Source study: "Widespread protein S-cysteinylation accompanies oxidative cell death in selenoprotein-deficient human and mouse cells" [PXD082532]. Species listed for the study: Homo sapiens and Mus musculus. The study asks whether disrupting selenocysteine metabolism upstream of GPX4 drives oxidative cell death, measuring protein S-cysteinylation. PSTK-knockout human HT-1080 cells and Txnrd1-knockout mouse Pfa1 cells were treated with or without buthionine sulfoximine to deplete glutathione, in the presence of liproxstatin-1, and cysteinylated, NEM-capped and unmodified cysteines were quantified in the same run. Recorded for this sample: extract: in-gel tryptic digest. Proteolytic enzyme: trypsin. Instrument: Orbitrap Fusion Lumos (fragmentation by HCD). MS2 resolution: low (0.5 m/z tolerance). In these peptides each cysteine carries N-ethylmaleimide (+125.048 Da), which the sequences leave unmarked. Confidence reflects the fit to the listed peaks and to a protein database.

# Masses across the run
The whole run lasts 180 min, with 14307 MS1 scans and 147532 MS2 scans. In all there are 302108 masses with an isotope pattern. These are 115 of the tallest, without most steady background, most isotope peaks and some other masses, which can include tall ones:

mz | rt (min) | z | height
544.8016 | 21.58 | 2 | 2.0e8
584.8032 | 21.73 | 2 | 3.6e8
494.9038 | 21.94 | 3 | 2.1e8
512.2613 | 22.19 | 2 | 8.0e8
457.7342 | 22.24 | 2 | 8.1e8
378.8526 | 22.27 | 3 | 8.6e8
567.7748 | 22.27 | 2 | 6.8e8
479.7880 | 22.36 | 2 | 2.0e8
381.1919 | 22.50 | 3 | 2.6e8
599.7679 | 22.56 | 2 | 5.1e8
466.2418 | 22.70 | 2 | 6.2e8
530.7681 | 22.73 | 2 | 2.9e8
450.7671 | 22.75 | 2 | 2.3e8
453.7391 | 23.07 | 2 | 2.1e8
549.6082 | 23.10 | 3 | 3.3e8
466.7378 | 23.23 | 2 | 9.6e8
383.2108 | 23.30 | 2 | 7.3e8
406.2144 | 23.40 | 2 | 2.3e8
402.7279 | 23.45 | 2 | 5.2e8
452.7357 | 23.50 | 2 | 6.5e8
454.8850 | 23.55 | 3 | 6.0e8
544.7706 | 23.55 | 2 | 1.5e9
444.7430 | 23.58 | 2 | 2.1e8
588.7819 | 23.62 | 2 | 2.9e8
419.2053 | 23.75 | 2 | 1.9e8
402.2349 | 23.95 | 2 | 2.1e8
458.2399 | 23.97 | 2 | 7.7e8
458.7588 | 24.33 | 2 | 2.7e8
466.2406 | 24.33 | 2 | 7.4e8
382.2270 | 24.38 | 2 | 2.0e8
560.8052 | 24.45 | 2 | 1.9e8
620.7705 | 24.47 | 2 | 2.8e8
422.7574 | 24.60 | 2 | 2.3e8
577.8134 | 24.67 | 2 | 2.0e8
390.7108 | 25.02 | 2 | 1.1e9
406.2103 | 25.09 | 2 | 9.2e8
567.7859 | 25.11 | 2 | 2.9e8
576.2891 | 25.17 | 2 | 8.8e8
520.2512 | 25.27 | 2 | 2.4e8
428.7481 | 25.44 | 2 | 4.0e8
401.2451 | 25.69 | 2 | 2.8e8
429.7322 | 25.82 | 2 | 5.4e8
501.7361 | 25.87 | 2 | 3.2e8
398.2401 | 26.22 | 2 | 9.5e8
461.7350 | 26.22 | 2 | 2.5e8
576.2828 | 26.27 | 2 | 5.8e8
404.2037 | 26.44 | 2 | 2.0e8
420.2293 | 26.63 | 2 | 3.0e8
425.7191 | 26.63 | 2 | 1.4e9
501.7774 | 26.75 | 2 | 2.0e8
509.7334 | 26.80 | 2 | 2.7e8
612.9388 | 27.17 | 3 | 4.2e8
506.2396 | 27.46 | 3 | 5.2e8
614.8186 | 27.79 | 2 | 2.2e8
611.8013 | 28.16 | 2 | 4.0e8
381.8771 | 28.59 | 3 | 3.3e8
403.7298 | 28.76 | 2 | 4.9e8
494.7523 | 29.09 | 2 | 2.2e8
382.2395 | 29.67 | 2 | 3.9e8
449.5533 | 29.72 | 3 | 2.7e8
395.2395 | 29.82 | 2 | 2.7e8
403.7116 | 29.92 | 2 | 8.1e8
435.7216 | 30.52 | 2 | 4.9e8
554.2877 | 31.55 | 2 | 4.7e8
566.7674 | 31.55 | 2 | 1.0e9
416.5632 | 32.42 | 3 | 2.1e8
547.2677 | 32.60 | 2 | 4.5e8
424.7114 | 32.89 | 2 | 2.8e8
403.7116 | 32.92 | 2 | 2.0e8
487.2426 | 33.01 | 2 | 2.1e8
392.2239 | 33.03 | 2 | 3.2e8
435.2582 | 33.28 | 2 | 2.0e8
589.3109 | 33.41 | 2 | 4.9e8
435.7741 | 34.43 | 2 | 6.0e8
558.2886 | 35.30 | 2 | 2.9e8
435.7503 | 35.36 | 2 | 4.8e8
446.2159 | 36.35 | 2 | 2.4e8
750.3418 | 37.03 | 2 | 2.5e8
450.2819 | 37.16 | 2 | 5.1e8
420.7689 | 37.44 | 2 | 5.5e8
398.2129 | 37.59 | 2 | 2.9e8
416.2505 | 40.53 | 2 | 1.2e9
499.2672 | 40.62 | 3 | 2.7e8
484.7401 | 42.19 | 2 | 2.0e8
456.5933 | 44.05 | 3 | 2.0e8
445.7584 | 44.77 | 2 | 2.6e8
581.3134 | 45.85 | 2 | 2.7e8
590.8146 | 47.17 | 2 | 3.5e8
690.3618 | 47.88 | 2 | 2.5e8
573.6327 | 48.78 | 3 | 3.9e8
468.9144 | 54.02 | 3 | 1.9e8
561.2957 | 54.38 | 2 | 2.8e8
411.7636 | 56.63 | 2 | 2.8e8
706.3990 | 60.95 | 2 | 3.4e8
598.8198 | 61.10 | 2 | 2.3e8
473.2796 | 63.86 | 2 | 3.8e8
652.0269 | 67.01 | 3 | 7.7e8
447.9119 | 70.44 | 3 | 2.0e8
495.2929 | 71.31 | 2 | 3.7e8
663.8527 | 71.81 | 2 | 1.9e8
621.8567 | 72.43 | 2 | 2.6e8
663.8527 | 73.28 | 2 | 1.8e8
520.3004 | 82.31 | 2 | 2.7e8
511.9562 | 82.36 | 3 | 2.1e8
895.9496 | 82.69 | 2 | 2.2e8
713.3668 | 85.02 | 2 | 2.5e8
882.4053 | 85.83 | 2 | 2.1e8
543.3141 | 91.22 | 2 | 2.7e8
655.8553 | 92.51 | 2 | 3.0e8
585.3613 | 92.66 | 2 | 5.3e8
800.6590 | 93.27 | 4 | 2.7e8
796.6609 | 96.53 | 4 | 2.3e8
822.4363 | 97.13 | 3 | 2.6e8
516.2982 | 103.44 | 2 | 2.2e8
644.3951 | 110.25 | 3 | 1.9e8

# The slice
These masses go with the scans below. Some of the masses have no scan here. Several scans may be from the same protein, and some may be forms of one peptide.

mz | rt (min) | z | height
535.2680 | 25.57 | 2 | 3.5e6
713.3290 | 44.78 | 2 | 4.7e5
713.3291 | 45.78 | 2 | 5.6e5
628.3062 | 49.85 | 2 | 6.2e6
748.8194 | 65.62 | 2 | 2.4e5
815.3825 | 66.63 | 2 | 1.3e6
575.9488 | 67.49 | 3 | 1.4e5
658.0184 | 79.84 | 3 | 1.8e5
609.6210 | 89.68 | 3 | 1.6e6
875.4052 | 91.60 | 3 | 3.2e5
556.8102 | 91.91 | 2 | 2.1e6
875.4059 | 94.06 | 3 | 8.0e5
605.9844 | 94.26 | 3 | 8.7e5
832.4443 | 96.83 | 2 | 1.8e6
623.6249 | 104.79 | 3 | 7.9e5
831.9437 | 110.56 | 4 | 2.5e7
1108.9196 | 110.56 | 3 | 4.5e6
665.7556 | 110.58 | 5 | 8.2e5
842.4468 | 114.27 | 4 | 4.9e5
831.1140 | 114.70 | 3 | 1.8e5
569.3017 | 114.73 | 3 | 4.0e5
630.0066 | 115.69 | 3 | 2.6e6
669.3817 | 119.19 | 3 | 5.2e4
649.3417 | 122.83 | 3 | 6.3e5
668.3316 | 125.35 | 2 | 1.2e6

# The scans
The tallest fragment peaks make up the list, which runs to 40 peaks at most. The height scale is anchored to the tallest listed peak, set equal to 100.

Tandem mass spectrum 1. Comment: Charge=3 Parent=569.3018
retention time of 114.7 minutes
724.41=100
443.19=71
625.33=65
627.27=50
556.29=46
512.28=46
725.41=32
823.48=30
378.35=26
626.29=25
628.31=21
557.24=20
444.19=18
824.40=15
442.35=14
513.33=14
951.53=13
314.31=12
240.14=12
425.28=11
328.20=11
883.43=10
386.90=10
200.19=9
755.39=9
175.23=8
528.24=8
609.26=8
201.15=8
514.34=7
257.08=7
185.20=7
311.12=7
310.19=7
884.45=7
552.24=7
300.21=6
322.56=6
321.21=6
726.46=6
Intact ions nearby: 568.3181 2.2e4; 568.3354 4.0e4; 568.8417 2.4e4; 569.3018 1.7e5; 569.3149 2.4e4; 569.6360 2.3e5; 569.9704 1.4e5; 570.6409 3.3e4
Proposed sequence: (ac)-VWDLAQQVVLSSYR (probable)
Matched peaks:
724.41: y6
443.19: b3
625.33: y5
627.27: b5
556.29: b4
512.28: y4
725.41: y6 iso1
823.48: y7
378.35: b6++
626.29: y5 iso1
628.31: b5 iso1
557.24: b4 iso1
444.19: b3 iso1
824.40: y7 iso1
442.35: b7++
513.33: y4 iso1
951.53: y8
314.31: b5++
425.28: y3
328.20: b2
883.43: b7
755.39: b6
175.23: y1
528.24: a4
609.26: b5-H2O
311.12: b2-NH3
310.19: b2-H2O
884.45: b7 iso1
300.21: a2
321.21: y2-NH3

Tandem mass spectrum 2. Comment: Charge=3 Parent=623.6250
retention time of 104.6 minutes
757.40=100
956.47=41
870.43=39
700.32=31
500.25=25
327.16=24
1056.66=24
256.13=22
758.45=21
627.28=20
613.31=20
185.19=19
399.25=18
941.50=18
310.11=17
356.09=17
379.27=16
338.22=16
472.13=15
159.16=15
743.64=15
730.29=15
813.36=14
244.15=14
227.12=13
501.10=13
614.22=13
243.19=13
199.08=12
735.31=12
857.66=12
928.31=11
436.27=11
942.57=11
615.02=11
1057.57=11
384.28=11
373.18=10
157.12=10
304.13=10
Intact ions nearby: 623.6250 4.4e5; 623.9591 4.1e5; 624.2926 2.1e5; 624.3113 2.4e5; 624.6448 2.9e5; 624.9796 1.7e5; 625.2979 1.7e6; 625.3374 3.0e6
Proposed sequence: (ac)-ICDQWDALGSLTHSR (probable)
Matched peaks:
757.40: y7
870.43: y8
700.32: y6
500.25: y4
1056.66: y10
758.45: y7 iso1
627.28: b4
613.31: y5
399.25: y3
941.50: y9
356.09: a2
379.27: y7++
159.16: W immonium
743.64: y13++
813.36: b5
244.15: y2-H2O
857.66: y14++
928.31: b6
942.57: y9 iso1
1057.57: y10 iso1
384.28: b2
157.12: y1-H2O

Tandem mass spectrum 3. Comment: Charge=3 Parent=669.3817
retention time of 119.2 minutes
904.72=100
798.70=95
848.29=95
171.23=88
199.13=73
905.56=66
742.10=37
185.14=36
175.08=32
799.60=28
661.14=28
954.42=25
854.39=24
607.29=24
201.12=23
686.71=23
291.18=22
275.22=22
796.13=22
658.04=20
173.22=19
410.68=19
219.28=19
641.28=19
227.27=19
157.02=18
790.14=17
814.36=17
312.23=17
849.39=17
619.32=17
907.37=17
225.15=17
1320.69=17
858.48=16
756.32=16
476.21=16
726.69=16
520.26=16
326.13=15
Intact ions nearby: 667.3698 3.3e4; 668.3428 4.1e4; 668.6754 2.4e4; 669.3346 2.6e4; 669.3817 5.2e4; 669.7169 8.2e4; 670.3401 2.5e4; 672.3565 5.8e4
Proposed sequence: VVIVLIDALRDDFVFGSK (probable)
Matched peaks:
904.72: y16++
798.70: y14++
848.29: y15++
171.23: a2
199.13: b2
742.10: y13++
954.42: y17++
291.18: y3
312.23: b3
858.48: b15++
726.69: b13-H2O++
520.26: y5-NH3

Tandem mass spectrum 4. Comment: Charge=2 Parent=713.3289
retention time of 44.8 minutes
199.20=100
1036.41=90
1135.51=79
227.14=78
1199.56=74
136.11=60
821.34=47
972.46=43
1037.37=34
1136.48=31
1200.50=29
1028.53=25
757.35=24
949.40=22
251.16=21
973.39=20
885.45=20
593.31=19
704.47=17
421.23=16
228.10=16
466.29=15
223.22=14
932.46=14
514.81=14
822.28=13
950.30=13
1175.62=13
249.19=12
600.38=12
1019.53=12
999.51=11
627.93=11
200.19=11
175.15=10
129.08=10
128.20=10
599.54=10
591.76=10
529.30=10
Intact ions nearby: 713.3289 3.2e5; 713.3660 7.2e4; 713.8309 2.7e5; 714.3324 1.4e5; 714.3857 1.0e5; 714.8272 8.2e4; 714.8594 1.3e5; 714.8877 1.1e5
Proposed sequence: ILYSQCGDVM(ox)R (confident)
Matched peaks:
199.20: a2
1036.41: y8
227.14: b2
1199.56: y9
136.11: Y immonium
821.34: y6
1037.37: y8 iso1
1200.50: y9 iso1
949.40: y7
593.31: y5
704.47: p-H2O++
421.23: y3
466.29: y7-H2O++
932.46: y7-NH3
822.28: y6 iso1
950.30: y7 iso1
600.38: y9++
175.15: y1

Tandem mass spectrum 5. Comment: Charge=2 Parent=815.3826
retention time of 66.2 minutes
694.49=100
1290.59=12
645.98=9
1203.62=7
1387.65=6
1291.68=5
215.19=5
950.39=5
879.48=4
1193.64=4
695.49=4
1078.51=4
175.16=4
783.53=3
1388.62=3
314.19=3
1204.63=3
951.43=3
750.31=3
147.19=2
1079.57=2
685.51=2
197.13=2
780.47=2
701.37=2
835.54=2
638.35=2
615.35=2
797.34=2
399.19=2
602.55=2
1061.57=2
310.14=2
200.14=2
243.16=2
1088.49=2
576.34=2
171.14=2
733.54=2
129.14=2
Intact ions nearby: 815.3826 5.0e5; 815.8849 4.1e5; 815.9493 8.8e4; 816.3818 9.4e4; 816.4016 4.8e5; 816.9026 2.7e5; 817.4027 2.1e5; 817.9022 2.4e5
Proposed sequence: ELPPDQAEYCIAR (confident)
Matched peaks:
694.49: y11++
1290.59: y10
645.98: y10++
1387.65: y11
1291.68: y10 iso1
215.19: a2
950.39: y7
879.48: y6
1193.64: y9
1078.51: y8
175.16: y1
1388.62: y11 iso1
951.43: y7 iso1
750.31: y5
1079.57: y8 iso1
1061.57: y8-NH3
243.16: b2

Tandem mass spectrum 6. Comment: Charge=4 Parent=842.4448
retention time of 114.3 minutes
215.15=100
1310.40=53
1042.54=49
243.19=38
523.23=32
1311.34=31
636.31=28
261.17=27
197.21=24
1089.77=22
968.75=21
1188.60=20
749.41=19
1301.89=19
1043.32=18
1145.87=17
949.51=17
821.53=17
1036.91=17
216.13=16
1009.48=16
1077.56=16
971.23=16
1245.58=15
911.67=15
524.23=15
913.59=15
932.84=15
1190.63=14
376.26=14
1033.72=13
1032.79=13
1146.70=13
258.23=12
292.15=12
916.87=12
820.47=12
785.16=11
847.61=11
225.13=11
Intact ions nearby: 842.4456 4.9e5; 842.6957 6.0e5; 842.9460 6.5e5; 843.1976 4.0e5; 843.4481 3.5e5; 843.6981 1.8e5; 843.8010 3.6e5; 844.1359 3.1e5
Proposed sequence: (ac)-SIVDYKPNLDLLEQQHQLIQEALIFDNK (likely)
Matched peaks:
215.15: a2
1310.40: y22++
1042.54: y26+++
243.19: b2 or y2-H2O
523.23: y4
636.31: y5
261.17: y2
968.75: b16++ or y16-H2O++
749.41: y6
1145.87: b19++
949.51: y8
1009.48: y25+++
1077.56: y9
971.23: y24+++
524.23: y4 iso1
1190.63: y10
376.26: y3
1032.79: b17++
916.87: y23+++
820.47: y7
785.16: y13++
225.13: b2-H2O

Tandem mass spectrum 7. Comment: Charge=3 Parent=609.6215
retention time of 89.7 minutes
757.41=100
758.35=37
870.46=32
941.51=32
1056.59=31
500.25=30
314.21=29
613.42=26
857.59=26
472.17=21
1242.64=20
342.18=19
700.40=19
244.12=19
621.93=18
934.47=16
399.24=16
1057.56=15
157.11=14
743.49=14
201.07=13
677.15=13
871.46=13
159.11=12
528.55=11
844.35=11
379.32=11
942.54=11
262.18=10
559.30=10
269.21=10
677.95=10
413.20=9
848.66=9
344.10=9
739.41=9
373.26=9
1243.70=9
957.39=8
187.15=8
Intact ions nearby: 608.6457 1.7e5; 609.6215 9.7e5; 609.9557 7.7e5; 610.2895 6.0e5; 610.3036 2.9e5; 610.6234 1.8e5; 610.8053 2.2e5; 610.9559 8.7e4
Against scan 2, this peptide measures about 42.01 Da lighter. Shared peaks include that scan's y6, y7, y7++, y8, y9, y10, y13++ and y14++. Shifted by that mass: that scan's b2 to 342.18.
Proposed sequence: ICDQWDALGSLTHSR (confident)
Matched peaks:
757.41: y7
758.35: y7 iso1
870.46: y8
941.51: y9
1056.59: y10
500.25: y4
314.21: a2
613.42: y5
857.59: y14++
1242.64: y11
342.18: b2
700.40: y6
244.12: y2-H2O
621.93: y11++
399.24: y3
1057.56: y10 iso1
157.11: y1-H2O
743.49: y13++
871.46: y8 iso1
159.11: W immonium
379.32: y7++
942.54: y9 iso1
262.18: y2
739.41: y7-H2O
1243.70: y11 iso1
957.39: b7

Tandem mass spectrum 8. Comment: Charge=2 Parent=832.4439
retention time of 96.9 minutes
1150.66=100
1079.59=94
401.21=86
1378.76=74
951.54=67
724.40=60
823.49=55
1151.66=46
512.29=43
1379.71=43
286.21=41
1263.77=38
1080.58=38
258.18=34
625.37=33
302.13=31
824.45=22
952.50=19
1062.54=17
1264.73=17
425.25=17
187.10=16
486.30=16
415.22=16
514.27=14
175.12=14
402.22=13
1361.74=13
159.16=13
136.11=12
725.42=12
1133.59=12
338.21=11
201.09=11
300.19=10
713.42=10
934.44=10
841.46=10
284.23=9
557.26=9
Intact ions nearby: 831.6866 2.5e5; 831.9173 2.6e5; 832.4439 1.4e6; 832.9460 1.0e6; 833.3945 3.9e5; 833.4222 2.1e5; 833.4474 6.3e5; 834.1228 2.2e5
Against scan 1, the neutral mass is about 42.01 Da lighter. Shared peaks include that scan's y1, y3, y4, y5, y6 and y8. Moved by the same mass: scan 1's b2 to 286.21, b3 to 401.21, b4 to 514.27, b6 to 713.42, b7 to 841.46.
Proposed sequence: VWDLAQQVVLSSYR (confident)
Matched peaks:
1150.66: y10
1079.59: y9
401.21: b3
1378.76: y12
951.54: y8
724.40: y6
1151.66: y10 iso1
512.29: y4
1379.71: y12 iso1
286.21: b2
1263.77: y11
1080.58: y9 iso1
258.18: a2
625.37: y5
952.50: y8 iso1
1062.54: y9-NH3
1264.73: y11 iso1
425.25: y3
486.30: a4
514.27: b4
175.12: y1
402.22: b3 iso1
1361.74: y12-NH3
159.16: W immonium
136.11: Y immonium
725.42: y6 iso1
1133.59: y10-NH3
338.21: y2
713.42: b6
934.44: y8-NH3
841.46: b7
557.26: a5

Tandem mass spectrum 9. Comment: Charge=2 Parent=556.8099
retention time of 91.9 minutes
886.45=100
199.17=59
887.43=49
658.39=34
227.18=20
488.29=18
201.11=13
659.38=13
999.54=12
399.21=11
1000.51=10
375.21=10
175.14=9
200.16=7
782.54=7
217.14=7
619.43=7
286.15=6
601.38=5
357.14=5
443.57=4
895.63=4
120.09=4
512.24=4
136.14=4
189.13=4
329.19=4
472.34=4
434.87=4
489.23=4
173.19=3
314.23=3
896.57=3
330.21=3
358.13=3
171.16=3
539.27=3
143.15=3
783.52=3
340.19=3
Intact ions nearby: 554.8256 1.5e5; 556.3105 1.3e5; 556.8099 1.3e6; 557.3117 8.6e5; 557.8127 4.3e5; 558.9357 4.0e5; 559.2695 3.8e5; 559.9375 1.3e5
Proposed sequence: LLCGLLAER (confident)
Matched peaks:
886.45: y7
199.17: a2
887.43: y7 iso1
658.39: y6
227.18: b2
488.29: y4
659.38: y6 iso1
999.54: y8
1000.51: y8 iso1
375.21: y3
175.14: y1
286.15: y2-H2O
601.38: y5
357.14: y3-H2O
512.24: b4
489.23: y4 iso1

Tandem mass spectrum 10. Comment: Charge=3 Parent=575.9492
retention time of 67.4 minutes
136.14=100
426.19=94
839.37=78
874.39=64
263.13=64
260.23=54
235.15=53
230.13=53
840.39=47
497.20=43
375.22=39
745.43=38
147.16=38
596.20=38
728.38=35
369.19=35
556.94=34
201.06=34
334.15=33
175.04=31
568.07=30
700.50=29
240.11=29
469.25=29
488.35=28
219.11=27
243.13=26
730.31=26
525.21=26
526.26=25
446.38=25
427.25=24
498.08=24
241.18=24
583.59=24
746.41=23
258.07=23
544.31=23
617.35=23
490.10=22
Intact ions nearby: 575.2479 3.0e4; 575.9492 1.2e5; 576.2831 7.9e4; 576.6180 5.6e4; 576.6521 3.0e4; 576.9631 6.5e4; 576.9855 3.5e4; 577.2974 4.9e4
Proposed sequence: FDYVAQQEQELDIK (confident)
Matched peaks:
136.14: Y immonium
426.19: b3
874.39: y7
263.13: b2
260.23: y2
235.15: a2
375.22: y3
745.43: y6
147.16: y1
596.20: b5
488.35: y4
243.13: y2-NH3
525.21: b4
427.25: b3 iso1
746.41: y6 iso1
617.35: y5

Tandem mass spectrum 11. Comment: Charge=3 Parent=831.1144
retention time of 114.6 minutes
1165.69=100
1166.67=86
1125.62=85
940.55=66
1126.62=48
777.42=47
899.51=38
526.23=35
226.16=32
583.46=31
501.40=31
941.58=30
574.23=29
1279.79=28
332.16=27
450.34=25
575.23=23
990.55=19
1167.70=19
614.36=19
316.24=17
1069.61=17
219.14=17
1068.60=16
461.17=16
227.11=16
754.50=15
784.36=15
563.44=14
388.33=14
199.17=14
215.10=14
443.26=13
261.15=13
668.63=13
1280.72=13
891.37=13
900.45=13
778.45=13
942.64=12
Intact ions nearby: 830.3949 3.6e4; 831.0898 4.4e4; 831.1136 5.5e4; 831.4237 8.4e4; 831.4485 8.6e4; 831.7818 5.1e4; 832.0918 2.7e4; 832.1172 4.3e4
Proposed sequence: IAM(ox)LEPLTVDLNPQYYLLVNR (confident)
Matched peaks:
1165.69: y9
1166.67: y9 iso1
940.55: y7
777.42: y6
583.46: y9++
501.40: y4
941.58: y7 iso1
574.23: b5
1279.79: y10
332.16: b3
614.36: y5
1068.60: y8
754.50: y12++
784.36: b7
388.33: y3
443.26: b8++
1280.72: y10 iso1
778.45: y6 iso1

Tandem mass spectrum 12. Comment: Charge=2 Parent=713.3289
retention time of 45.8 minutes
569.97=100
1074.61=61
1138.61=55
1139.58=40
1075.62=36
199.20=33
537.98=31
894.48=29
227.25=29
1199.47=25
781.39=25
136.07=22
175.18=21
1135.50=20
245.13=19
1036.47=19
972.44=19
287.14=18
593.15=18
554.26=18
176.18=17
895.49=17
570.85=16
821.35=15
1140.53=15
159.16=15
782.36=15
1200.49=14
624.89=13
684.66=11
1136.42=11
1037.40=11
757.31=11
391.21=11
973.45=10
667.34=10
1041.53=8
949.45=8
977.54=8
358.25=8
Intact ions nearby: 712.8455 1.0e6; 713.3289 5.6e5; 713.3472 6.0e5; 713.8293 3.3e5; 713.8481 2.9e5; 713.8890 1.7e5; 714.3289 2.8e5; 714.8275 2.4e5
Same precursor as scan 4. Shared peaks include that scan's b2, y1, y6, y7, y8 and y9.
Proposed sequence: ILYSQCGDVM(ox)R (confident)
Matched peaks:
199.20: a2
227.25: b2
1199.47: y9
136.07: Y immonium
175.18: y1
1036.47: y8
821.35: y6
1200.49: y9 iso1
1037.40: y8 iso1
949.45: y7
977.54: a8

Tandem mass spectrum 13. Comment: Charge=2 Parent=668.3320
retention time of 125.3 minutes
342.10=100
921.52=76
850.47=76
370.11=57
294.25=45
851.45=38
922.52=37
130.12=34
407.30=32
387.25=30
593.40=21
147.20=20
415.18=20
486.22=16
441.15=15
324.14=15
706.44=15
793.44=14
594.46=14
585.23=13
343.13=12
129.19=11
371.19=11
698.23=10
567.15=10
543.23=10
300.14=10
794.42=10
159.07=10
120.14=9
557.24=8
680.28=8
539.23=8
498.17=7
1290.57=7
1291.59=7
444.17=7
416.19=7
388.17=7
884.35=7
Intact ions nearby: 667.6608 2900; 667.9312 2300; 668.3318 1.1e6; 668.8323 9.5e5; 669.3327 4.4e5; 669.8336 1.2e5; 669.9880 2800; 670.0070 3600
Proposed sequence: CWAGSLWLFK (confident)
Matched peaks:
921.52: y8
850.47: y7
294.25: y2
851.45: y7 iso1
922.52: y8 iso1
130.12: y1-NH3
407.30: y3
387.25: a2
593.40: y4
147.20: y1
415.18: b2
486.22: b3
706.44: y5
793.44: y6
129.19: y1-H2O
543.23: b4
159.07: W immonium
120.14: F immonium
416.19: b2 iso1

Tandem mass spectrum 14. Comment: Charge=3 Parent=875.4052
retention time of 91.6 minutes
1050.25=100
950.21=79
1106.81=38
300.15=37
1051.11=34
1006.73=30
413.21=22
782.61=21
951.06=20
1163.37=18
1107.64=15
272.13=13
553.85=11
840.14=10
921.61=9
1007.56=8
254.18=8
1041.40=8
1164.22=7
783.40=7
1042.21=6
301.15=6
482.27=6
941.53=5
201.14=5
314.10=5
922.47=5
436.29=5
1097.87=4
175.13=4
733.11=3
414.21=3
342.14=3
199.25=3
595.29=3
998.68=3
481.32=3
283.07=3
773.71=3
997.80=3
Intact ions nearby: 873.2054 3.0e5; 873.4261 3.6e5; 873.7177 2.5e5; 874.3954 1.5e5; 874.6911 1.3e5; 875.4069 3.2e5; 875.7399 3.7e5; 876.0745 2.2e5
Proposed sequence: ACLISLGYDVENDRQGEAEFNR (confident)
Matched peaks:
1050.25: y18++
950.21: y16++
1106.81: y19++
300.15: b2
1006.73: y17++
413.21: b3
782.61: y13++
1163.37: y20++
272.13: a2 or y2-NH3
553.85: y9++
840.14: y14++
921.61: y15++ or b16-H2O++
436.29: y3
175.13: y1
733.11: y12++
414.21: b3 iso1
595.29: b5-H2O

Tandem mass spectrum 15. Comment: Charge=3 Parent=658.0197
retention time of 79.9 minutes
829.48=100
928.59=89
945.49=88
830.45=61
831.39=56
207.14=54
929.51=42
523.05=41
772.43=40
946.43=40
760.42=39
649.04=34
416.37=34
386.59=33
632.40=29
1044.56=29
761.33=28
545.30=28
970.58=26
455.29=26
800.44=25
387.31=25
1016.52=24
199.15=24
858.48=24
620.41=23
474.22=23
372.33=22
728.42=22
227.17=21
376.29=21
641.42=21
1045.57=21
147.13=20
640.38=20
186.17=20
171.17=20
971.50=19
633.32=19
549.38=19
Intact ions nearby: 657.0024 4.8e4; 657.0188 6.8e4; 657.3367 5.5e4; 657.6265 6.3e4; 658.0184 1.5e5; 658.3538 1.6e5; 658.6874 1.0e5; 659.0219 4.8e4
Proposed sequence: (ac)-RQFASQANVVGPWIQTK (probable)
Matched peaks:
829.48: y7
928.59: y8
945.49: b8
830.45: y7 iso1
929.51: y8 iso1
523.05: b9++
772.43: y6
946.43: b8 iso1
760.42: b6
416.37: b7++
632.40: b5
1044.56: b9
545.30: b4
199.15: b1
474.22: b3
376.29: y3
1045.57: b9 iso1
147.13: y1
640.38: b12-H2O++
171.17: a1

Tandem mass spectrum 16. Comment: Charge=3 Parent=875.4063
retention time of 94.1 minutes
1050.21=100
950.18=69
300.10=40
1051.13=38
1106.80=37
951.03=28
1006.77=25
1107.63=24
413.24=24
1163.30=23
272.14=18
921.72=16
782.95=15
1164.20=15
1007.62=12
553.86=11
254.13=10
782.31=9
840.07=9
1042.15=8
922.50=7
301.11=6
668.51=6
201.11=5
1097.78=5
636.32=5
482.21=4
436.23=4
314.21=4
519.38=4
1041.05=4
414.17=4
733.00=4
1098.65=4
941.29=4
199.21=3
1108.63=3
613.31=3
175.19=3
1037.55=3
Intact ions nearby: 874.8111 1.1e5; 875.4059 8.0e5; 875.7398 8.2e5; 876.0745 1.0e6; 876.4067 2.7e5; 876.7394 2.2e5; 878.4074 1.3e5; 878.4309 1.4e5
Same precursor as scan 14, but 2 min later. Shared peaks include that scan's y9++, y12++, y13++, y14++, y17++, y18++, y19++ and y20++.
Proposed sequence: ACLISLGYDVENDRQGEAEFNR (confident)
Matched peaks:
1050.21: y18++
950.18: y16++ or y8
300.10: b2
1106.80: y19++
1006.77: y17++
413.24: b3
1163.30: y20++
272.14: a2 or y2-NH3
921.72: y15++ or b16-H2O++
553.86: y9++
782.31: y13++
840.07: y14++
668.51: y11++
636.32: y5
436.23: y3
1041.05: y18-H2O++
414.17: b3 iso1
733.00: y12++
613.31: b5
175.19: y1

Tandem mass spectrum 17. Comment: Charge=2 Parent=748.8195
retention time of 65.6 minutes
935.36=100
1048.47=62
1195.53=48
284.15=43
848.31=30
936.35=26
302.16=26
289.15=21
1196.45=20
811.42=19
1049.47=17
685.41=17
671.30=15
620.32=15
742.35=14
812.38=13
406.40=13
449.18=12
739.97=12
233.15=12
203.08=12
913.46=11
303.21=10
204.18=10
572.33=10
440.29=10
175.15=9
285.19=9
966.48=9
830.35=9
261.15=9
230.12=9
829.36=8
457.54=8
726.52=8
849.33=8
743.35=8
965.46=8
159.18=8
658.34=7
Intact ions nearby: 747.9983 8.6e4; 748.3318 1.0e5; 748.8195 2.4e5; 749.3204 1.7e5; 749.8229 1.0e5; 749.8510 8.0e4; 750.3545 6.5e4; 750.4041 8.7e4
Proposed sequence: DSVFLSCSEDNR (confident)
Matched peaks:
935.36: y7
1048.47: y8
1195.53: y9
284.15: b3-H2O
848.31: y6
936.35: y7 iso1
302.16: b3
289.15: y2
1196.45: y9 iso1
1049.47: y8 iso1
620.32: y5
449.18: b4
739.97: p-H2O++
203.08: b2
175.15: y1
830.35: y6-H2O
849.33: y6 iso1

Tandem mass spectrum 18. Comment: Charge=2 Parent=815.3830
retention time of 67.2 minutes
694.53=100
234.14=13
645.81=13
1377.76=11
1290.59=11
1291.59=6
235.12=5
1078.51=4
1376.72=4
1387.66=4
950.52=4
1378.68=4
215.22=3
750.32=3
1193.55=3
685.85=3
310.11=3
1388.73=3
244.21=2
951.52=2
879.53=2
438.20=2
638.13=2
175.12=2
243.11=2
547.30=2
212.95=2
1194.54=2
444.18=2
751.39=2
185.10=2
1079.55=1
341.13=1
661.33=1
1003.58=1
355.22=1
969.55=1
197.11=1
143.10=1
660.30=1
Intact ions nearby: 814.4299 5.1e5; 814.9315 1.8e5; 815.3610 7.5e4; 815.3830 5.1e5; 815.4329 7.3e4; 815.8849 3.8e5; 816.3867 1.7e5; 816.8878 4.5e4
Same precursor as scan 5. Shared peaks include that scan's y6, y7, y8, y9, y10, y10++, y11 and y11++.
Proposed sequence: ELPPDQAEYCIAR (confident)
Matched peaks:
694.53: y11++
645.81: y10++
1290.59: y10
1291.59: y10 iso1
1078.51: y8
1387.66: y11
950.52: y7
215.22: a2
750.32: y5
1193.55: y9
1388.73: y11 iso1
951.52: y7 iso1
879.53: y6
175.12: y1
243.11: b2
1194.54: y9 iso1
751.39: b7
1079.55: y8 iso1

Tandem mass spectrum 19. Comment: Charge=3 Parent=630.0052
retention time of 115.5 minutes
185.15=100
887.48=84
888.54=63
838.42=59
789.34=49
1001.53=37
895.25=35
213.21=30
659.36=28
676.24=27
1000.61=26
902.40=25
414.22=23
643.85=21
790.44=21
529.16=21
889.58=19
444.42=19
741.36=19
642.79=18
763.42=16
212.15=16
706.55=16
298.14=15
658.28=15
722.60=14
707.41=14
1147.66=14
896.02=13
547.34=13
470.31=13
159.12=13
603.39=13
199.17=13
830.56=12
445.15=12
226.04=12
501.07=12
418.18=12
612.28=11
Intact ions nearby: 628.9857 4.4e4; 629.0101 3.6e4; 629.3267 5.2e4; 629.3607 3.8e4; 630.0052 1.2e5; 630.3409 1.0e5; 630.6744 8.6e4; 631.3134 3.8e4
Proposed sequence: VLDFEHFLPMLQTVAK (confident)
Matched peaks:
185.15: a2
887.48: y8
838.42: y14++
1001.53: b8
895.25: y15++
213.21: b2
659.36: y6
1000.61: y9
790.44: y7
444.42: y8++
741.36: b6
642.79: y11++
1147.66: y10
159.12: y3++
501.07: y9++ or b8++
418.18: y4

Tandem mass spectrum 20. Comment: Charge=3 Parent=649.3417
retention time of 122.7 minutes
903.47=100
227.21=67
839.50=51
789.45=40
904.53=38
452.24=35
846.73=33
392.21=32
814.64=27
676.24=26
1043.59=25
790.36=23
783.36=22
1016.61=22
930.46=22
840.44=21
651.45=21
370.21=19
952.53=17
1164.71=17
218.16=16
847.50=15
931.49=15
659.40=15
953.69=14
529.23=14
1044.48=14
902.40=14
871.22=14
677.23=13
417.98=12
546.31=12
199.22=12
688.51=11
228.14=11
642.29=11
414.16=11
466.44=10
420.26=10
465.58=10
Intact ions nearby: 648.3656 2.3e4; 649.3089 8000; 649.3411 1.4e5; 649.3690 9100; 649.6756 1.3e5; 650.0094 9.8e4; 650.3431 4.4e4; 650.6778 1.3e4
Proposed sequence: (ac)-VLDFEHFLPM(ox)LQTVAK (probable)
Matched peaks:
903.47: y8
227.21: a2
904.53: y8 iso1
452.24: y8++
846.73: y14++
392.21: b6++
1043.59: b8
783.36: b6
1016.61: y9
930.46: b7
370.21: b3
218.16: y2
931.49: b7 iso1
659.40: y6
529.23: y5-NH3
1044.48: b8 iso1
546.31: y5

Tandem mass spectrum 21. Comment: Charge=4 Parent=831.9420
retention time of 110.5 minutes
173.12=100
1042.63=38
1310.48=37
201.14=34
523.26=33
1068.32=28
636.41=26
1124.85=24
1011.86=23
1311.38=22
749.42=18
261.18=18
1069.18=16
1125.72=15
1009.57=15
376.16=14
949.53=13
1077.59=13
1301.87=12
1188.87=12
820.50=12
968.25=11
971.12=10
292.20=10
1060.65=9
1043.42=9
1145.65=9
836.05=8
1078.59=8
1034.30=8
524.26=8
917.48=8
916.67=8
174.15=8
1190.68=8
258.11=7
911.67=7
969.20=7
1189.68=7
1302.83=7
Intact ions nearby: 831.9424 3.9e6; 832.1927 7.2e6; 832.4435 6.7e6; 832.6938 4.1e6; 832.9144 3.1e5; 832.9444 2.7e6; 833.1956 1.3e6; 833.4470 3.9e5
Proposed sequence: SIVDYKPNLDLLEQQHQLIQEALIFDNK (confident)
Matched peaks:
173.12: a2
1042.63: y26+++
1310.48: y22++
201.14: b2
523.26: y4
1068.32: b18++
636.41: y5
1124.85: b19++
1011.86: b17++
749.42: y6
261.18: y2
1009.57: y25+++
376.16: y3
949.53: y8
1077.59: y9
1188.87: b20++
820.50: y7
971.12: y24+++
1060.65: y9-NH3 or b27+++
1145.65: b10
1078.59: y9 iso1
1034.30: y17++
524.26: y4 iso1
917.48: b8
916.67: y23+++
1190.68: y10

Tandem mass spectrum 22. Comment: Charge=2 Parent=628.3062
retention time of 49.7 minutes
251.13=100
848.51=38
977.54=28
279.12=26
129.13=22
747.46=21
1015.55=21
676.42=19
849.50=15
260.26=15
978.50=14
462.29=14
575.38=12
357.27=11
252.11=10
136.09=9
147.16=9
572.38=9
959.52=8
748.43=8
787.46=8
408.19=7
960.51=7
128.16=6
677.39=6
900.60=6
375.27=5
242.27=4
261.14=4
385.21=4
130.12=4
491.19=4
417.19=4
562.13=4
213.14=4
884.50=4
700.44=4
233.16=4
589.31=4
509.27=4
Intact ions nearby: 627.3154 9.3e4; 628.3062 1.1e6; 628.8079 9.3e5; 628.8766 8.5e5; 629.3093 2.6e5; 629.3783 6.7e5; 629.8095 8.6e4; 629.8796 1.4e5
Proposed sequence: DYETATLSDIK (confident)
Matched peaks:
251.13: a2
848.51: y8
977.54: y9
279.12: b2
129.13: y1-H2O
747.46: y7
676.42: y6
849.50: y8 iso1
260.26: y2
978.50: y9 iso1
462.29: y4
575.38: y5
357.27: y3-H2O
136.09: Y immonium
147.16: y1
959.52: y9-H2O
748.43: y7 iso1
408.19: b3
677.39: y6 iso1
375.27: y3
242.27: y2-H2O
491.19: b4-H2O
509.27: b4

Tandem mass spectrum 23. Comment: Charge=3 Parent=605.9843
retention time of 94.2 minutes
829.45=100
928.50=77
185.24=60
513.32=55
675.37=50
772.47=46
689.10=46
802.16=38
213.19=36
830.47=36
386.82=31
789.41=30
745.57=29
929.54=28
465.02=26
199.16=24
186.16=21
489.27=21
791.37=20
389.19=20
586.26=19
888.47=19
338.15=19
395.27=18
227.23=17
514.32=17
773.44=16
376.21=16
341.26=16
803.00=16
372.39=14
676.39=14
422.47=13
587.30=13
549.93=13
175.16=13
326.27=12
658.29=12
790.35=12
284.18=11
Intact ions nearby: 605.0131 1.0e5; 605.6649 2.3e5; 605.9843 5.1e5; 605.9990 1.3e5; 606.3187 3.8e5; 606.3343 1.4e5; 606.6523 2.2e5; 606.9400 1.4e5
Relative to scan 15, this peptide measures about 156.11 Da lighter. The peaks in common include scan 15's y3, y6, y7 and y8. Shifted by that mass: scan 15's b4 to 389.19 (b3 here), b8 to 789.41 (b7 here), b9 to 888.47 (b8 here).
Proposed sequence: (ac)-QFASQANVVGPWIQTK (probable)
Matched peaks:
829.45: y7
928.50: y8
675.37: y5
772.47: y6
830.47: y7 iso1
386.82: y6++
789.41: b7
929.54: y8 iso1
465.02: y8++
489.27: y4
389.19: b3
586.26: b5-H2O
888.47: b8
338.15: y5++ or b6++
773.44: y6 iso1
376.21: y3
676.39: y5 iso1
658.29: b6-NH3 or y5-NH3
790.35: b7 iso1

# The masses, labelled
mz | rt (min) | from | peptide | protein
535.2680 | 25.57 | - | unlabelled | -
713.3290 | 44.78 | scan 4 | ILYSQCGDVM(ox)R | MYL6 (or a close relative)
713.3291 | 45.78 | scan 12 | ILYSQCGDVM(ox)R | MYL6 (or a close relative)
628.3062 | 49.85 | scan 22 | DYETATLSDIK | ACTN4
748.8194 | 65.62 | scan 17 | DSVFLSCSEDNR | WDR77
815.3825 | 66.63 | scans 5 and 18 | ELPPDQAEYCIAR | ACTN4 (or a close relative)
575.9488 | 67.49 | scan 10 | FDYVAQQEQELDIK | NCK1
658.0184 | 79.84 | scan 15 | (ac)-RQFASQANVVGPWIQTK | ACTN4
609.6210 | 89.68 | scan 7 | ICDQWDALGSLTHSR | ACTN4
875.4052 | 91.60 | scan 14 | ACLISLGYDVENDRQGEAEFNR | ACTN4
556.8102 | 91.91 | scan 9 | LLCGLLAER | MIF
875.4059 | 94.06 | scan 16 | ACLISLGYDVENDRQGEAEFNR | ACTN4
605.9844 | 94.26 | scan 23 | (ac)-QFASQANVVGPWIQTK | ACTN4
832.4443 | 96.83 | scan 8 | VWDLAQQVVLSSYR | WDR77
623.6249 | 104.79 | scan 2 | (ac)-ICDQWDALGSLTHSR | ACTN4
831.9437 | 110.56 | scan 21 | SIVDYKPNLDLLEQQHQLIQEALIFDNK | ACTN4
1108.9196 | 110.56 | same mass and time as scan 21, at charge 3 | SIVDYKPNLDLLEQQHQLIQEALIFDNK | ACTN4
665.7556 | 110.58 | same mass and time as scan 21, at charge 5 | SIVDYKPNLDLLEQQHQLIQEALIFDNK | ACTN4
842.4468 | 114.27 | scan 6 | (ac)-SIVDYKPNLDLLEQQHQLIQEALIFDNK (uncertain) | ACTN4, if the peptide is right
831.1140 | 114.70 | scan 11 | IAM(ox)LEPLTVDLNPQYYLLVNR | KIFBP
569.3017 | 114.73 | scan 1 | (ac)-VWDLAQQVVLSSYR | WDR77
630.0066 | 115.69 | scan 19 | VLDFEHFLPMLQTVAK | MYL6
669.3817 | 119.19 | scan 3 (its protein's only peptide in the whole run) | VVIVLIDALRDDFVFGSK | PIGG (rests on one peptide)
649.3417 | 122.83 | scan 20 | (ac)-VLDFEHFLPM(ox)LQTVAK | MYL6
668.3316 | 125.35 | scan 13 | CWAGSLWLFK | WDR77

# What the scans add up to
- Scans 1, 8, 13 and 17: 3 peptides of Methylosome protein WDR77 (WDR77, Q9BQA1, Homo sapiens). These scans cover residues 53-62, 151-164 and 180-191 of its 342 residues.
- Scans 2, 5, 7, 14, 15, 16, 18, 21, 22 and 23: 7 peptides of Alpha-actinin-4 (ACTN4, O43707, Homo sapiens). These scans cover residues 440-450, 498-512, 652-668, 696-723, 792-813 and 870-882 of its 911 residues. 1 of the peptides could also come from a close relative. Scan 6 may belong here too.
- Scans 4, 12, 19 and 20: 2 peptides of Myosin light polypeptide 6 (MYL6, P60660, Homo sapiens). These scans cover residues 27-37 and 64-79 of its 151 residues. 1 of the peptides could also come from a close relative.